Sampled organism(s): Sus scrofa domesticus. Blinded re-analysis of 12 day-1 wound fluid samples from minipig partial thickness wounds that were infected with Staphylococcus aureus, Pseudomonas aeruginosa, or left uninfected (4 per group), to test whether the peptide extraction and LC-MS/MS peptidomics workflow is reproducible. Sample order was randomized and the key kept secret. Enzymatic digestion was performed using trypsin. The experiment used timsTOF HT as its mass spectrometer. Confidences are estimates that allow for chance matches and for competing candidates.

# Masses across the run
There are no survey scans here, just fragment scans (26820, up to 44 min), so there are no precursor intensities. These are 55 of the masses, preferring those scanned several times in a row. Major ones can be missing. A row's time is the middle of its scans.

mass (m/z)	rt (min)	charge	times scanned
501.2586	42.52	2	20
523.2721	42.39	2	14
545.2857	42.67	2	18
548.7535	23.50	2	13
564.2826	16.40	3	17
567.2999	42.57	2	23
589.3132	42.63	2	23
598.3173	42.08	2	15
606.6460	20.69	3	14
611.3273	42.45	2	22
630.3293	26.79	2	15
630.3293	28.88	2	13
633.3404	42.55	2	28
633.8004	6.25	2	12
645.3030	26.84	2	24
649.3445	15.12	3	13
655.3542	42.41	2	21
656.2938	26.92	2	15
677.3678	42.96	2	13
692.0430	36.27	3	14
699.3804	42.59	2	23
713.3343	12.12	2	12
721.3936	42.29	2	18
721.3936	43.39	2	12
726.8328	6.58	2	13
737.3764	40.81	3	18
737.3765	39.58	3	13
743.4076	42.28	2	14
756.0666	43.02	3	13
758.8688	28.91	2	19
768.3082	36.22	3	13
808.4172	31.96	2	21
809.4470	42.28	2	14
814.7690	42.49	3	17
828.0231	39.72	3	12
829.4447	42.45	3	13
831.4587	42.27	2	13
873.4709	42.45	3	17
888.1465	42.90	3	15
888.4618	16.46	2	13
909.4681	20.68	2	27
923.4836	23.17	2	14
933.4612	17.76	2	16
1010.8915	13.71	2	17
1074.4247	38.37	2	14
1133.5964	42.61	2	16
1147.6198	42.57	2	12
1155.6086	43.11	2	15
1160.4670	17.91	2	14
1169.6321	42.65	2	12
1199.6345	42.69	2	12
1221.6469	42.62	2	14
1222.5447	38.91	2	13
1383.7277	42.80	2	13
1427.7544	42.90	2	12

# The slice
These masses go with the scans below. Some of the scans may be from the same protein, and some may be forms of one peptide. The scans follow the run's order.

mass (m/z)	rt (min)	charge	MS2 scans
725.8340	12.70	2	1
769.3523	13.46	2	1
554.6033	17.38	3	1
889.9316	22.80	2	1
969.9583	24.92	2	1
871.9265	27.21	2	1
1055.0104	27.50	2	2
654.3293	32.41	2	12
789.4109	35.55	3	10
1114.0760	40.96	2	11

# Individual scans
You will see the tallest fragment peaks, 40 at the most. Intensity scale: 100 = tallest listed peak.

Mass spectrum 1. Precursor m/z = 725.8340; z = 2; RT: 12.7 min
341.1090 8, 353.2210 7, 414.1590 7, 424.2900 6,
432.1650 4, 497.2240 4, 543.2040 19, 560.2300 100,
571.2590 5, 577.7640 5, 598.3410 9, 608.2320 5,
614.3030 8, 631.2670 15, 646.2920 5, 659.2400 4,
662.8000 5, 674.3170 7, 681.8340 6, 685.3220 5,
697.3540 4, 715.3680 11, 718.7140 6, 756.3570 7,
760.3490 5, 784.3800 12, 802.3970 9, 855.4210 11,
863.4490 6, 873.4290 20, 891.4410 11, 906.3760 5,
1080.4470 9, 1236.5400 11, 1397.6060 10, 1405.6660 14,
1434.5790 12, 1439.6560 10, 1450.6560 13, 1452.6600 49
Sequences that fit:
- AVSISSSTSAPSDNQ, probability 90%
Protein: Apolipoprotein E (APOE, P18650)
Peak annotations:
| m/z | ion |
|---|---|
| 353.2210 | b4-H2O |
| 414.1590 | int(PSDN) |
| 543.2040 | y5-NH3 |
| 560.2300 | y5 |
| 631.2670 | y6 |
| 715.3680 | b8-H2O |
| 802.3970 | b9-H2O |
| 863.4490 | a10 |
| 873.4290 | b10-H2O |
| 891.4410 | b10 |
| 906.3760 | y9 |
| 1080.4470 | y11 |
| 1450.6560 | prec |

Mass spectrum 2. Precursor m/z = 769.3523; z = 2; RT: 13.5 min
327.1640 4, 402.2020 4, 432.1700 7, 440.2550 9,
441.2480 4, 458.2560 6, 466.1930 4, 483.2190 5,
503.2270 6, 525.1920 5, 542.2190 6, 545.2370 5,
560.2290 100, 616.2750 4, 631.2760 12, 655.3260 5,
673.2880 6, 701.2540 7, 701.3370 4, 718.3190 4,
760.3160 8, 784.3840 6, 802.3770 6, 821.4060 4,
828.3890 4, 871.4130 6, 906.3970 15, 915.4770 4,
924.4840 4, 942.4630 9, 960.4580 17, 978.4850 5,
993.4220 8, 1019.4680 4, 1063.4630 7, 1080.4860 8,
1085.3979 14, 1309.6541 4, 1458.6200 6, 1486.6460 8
Compared with scan 1, the neutral mass is about 87.04 Da heavier. Recurring here: that scan's y5, y6 and y9. Moved by the same mass: scan 1's b10 to 978.4850 (b11 here).
Sequences that fit:
- SAVSISSSTSAPSDNQ, probability 90%
Protein: Apolipoprotein E (APOE, P18650)
Peak annotations:
| m/z | ion |
|---|---|
| 327.1640 | b4-H2O |
| 440.2550 | b5-H2O |
| 458.2560 | b5 |
| 542.2190 | y5-H2O |
| 560.2290 | y5 |
| 631.2760 | y6 |
| 701.3370 | b8-H2O |
| 718.3190 | y7 |
| 906.3970 | y9 |
| 960.4580 | b11-H2O |
| 978.4850 | b11 |
| 993.4220 | y10 |

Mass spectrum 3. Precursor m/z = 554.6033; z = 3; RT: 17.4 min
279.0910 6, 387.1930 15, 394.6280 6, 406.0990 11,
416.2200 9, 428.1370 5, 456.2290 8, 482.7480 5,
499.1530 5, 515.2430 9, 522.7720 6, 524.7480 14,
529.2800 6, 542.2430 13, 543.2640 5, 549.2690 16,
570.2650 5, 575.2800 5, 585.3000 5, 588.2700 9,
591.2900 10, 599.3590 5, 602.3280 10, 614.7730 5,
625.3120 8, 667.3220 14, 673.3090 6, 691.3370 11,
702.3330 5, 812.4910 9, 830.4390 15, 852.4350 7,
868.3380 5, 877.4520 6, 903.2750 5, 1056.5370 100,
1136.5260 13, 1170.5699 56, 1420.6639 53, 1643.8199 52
Sequences that fit:
- QISYNPEDLSKPDR, probability 99%
Protein: Fibrinogen gamma chain (FGG, A0A8D0SAB4)
Peak annotations:
| m/z | ion |
|---|---|
| 387.1930 | y3 |
| 542.2430 | int(PEDLS) |
| 585.3000 | y5-NH3 |
| 588.2700 | b5-H2O |
| 602.3280 | y5 |
| 667.3220 | y11 2+ |
| 702.3330 | y12-NH3 2+ |
| 830.4390 | y7 |
| 1056.5370 | y9 |
| 1170.5699 | y10 |
| 1420.6639 | y12 |

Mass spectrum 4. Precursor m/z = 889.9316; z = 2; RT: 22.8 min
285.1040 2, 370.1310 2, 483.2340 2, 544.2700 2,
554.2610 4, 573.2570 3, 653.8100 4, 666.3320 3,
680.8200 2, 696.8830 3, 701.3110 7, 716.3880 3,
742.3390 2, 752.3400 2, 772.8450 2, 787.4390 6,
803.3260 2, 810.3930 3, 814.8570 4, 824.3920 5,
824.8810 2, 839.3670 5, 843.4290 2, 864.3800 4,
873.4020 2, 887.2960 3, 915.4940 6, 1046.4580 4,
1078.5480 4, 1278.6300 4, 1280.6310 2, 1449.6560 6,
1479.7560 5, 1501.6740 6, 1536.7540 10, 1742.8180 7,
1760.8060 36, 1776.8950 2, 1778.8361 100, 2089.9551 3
Sequences that fit:
- EGGGSLAEYQAKAQEQL, probability 90%
Protein: Apolipoprotein A-I (APOA1, P18648)
Peak annotations:
| m/z | ion |
|---|---|
| 370.1310 | b5-H2O |
| 554.2610 | b7-H2O |
| 701.3110 | b8 |
| 716.3880 | y6 |
| 787.4390 | y7 |
| 824.3920 | b16 2+ |
| 864.3800 | b9 |
| 915.4940 | y8 |
| 1046.4580 | b11-NH3 |
| 1078.5480 | y9 |
| 1278.6300 | y11 |
| 1501.6740 | b15-H2O |

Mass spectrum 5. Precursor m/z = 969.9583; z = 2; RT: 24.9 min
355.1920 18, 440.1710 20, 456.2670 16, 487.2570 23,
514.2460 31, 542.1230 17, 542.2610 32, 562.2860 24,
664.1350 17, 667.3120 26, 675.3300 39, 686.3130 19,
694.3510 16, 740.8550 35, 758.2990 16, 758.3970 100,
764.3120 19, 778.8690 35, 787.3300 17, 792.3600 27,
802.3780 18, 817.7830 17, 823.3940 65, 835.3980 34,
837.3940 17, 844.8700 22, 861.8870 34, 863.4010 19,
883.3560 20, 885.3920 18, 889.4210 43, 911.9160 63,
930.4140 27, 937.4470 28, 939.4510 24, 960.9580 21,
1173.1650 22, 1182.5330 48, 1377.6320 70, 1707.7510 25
Sequences that fit:
- GVPTGGPQENPM[Oxidation]PVTDEVV, probability 70%
- GVPTGGPQENP[Oxidation]MPVTDEVV, probability 15%
The fragments leave the site open.
Protein: Cytochrome b-245 light chain (CYBA, A0A0B8RVY9)
Peak annotations under the best match:
| m/z | ion |
|---|---|
| 355.1920 | b4 |
| 542.2610 | int(PM[Oxidation]PVT) |
| 694.3510 | b8 |
| 758.3970 | y7 |
| 823.3940 | b9 |
| 937.4470 | b10 |
| 960.9580 | prec-H2O 2+ |
| 1377.6320 | b14 |

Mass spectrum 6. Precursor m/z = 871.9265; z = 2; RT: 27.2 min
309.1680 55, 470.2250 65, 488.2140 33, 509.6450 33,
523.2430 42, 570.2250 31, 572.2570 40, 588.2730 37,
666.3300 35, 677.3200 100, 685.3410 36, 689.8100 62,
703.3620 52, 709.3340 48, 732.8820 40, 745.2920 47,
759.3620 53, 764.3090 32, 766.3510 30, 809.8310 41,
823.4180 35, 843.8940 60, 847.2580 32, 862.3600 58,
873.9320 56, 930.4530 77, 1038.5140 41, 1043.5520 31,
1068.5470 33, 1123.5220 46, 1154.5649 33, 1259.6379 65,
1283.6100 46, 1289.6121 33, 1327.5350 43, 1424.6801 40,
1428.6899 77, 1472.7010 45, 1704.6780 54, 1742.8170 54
Sequences that fit:
- EELEAQLGPVTQETQA, probability 70%
Protein: Apolipoprotein E (APOE, P18650), if the peptide is right
Peak annotations:
| m/z | ion |
|---|---|
| 572.2570 | b5 |
| 677.3200 | y6 |
| 759.3620 | y7-NH3 |
| 930.4530 | y9 |
| 1043.5520 | y10 |
| 1154.5649 | y11-NH3 |
| 1424.6801 | b13 |

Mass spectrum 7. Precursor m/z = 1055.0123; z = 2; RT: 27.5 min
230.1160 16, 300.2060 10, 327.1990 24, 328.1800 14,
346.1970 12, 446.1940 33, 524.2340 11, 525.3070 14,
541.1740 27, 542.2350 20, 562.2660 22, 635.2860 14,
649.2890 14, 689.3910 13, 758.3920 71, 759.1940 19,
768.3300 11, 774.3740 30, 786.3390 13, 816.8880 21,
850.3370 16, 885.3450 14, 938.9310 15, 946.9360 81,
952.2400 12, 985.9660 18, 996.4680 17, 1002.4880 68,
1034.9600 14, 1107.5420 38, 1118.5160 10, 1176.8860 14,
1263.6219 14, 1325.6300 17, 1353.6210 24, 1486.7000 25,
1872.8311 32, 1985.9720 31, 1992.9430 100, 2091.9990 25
Sequences that fit:
- VAGVPTGGPQENPM[Oxidation]PVTDEVV, probability 80%
- VAGVPTGGPQENP[Oxidation]MPVTDEVV, probability 10%
The fragments leave the site open.
Protein: Cytochrome b-245 light chain (CYBA, A0A0B8RVY9)
Peak annotations under the best match:
| m/z | ion |
|---|---|
| 327.1990 | b4 |
| 346.1970 | y3 |
| 525.3070 | b6 |
| 562.2660 | y5 |
| 758.3920 | y7 |
| 1002.4880 | y9 |
| 1107.5420 | b12 |
| 1992.9430 | y20-NH3 |

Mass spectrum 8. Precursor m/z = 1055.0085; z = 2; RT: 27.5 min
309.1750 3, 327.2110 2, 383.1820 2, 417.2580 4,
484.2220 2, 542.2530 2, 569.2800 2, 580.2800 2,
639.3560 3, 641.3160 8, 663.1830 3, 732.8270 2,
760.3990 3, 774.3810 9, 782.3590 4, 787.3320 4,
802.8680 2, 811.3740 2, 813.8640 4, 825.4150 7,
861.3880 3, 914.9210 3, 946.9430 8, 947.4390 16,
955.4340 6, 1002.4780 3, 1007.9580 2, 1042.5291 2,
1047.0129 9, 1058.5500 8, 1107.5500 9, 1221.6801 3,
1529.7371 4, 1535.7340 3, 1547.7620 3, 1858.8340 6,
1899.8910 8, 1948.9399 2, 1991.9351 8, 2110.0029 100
Sequences that fit:
- VAGVPTGGPQENPM[Oxidation]PVTDEVV, probability 45%
- VAGVPTGGPQENPMP[Oxidation]VTDEVV, probability 10%
The fragments leave the site open.
Protein: Cytochrome b-245 light chain (CYBA, A0A0B8RVY9), if the peptide is right
Peak annotations under the best match:
| m/z | ion |
|---|---|
| 327.2110 | b4 |
| 639.3560 | b8 |
| 1002.4780 | y9 |
| 1107.5500 | b12 |
| 1529.7371 | b16-H2O |
| 1547.7620 | b16 |
| 1991.9351 | b20 |

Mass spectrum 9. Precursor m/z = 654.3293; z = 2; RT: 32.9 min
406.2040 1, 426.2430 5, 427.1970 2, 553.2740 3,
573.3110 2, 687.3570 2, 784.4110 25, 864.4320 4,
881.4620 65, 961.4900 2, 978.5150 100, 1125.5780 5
Sequences that fit:
- [Gln->pyro-Glu]-QAFPPPNFPGPR, probability 99%
Protein: a variant or close relative of Prophenin and tritrpticin precursor (P51524)
Peak annotations:
| m/z | ion |
|---|---|
| 426.2430 | y4 |
| 427.1970 | b4 |
| 553.2740 | int(PPPNF) |
| 573.3110 | y5 |
| 687.3570 | y6 |
| 784.4110 | y7 |
| 864.4320 | y8-NH3 |
| 881.4620 | y8 |
| 961.4900 | y9-NH3 |
| 978.5150 | y9 |
| 1125.5780 | y10 |

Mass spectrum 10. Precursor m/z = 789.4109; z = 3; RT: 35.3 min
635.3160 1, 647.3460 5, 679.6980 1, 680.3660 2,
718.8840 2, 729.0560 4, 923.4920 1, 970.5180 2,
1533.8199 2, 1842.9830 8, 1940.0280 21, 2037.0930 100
Sequences that fit:
- [Gln->pyro-Glu]-QAFPPPNVPGPRFPPPNFPGPR, probability 60%
Protein: Prophenin and tritrpticin precursor (P51524), if the peptide is right
Peak annotations:
| m/z | ion |
|---|---|
| 679.6980 | y19 3+ |
| 970.5180 | y18 2+ |
| 1842.9830 | y17 |
| 1940.0280 | y18 |
| 2037.0930 | y19 |

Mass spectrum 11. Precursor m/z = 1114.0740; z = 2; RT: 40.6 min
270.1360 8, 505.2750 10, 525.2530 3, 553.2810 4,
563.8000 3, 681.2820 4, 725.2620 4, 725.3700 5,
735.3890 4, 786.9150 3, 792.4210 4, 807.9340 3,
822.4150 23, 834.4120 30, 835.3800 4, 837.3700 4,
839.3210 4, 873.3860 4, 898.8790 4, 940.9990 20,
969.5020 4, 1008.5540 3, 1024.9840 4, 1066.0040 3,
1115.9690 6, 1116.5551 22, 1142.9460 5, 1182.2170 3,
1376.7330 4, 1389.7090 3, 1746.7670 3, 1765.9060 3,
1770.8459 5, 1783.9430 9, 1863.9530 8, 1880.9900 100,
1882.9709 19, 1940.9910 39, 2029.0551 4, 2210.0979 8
Sequences that fit:
- QAFPPPNVPGPRFPPPNFPGP, probability 90%
Protein: Prophenin and tritrpticin precursor (P51524)
Peak annotations:
| m/z | ion |
|---|---|
| 553.2810 | int(PPPNF) |
| 725.3700 | y7 |
| 786.9150 | y15-NH3 2+ |
| 822.4150 | y8 |
| 834.4120 | b8-NH3 |
| 940.9990 | y18 2+ |
| 969.5020 | y9 |
| 1376.7330 | y13 |
| 1783.9430 | y17 |
| 1863.9530 | y18-NH3 |
| 1880.9900 | y18 |
| 1940.9910 | b18-NH3 |

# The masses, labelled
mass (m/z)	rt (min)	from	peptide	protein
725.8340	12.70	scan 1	AVSISSSTSAPSDNQ	APOE
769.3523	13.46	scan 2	SAVSISSSTSAPSDNQ	APOE
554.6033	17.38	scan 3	QISYNPEDLSKPDR	FGG
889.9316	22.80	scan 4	EGGGSLAEYQAKAQEQL	APOA1
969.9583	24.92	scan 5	GVPTGGPQENPM[Oxidation]PVTDEVV (site uncertain)	CYBA
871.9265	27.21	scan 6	EELEAQLGPVTQETQA (uncertain)	APOE, if the peptide is right
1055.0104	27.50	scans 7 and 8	VAGVPTGGPQENPM[Oxidation]PVTDEVV (site uncertain)	CYBA
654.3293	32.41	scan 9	[Gln->pyro-Glu]-QAFPPPNFPGPR	a variant or close relative of Prophenin and tritrpticin precursor (P51524)
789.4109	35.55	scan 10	[Gln->pyro-Glu]-QAFPPPNVPGPRFPPPNFPGPR (uncertain)	Prophenin and tritrpticin precursor (P51524), if the peptide is right
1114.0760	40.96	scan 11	QAFPPPNVPGPRFPPPNFPGP	Prophenin and tritrpticin precursor (P51524)

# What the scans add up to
- Scans 1 and 2: 2 peptides of Apolipoprotein E (APOE, P18650). These scans cover residues 302-317 of its 317 residues. Scan 6 may belong here too.
- Scans 5 and 7: 2 peptides of Cytochrome b-245 light chain (CYBA, A0A0B8RVY9). These scans cover residues 172-192 of its 192 residues. Scan 8 may belong here too.
- Scans 9 and 11: 2 peptides of Prophenin and tritrpticin precursor (P51524) or of its close relatives. Scan 10 may belong here too.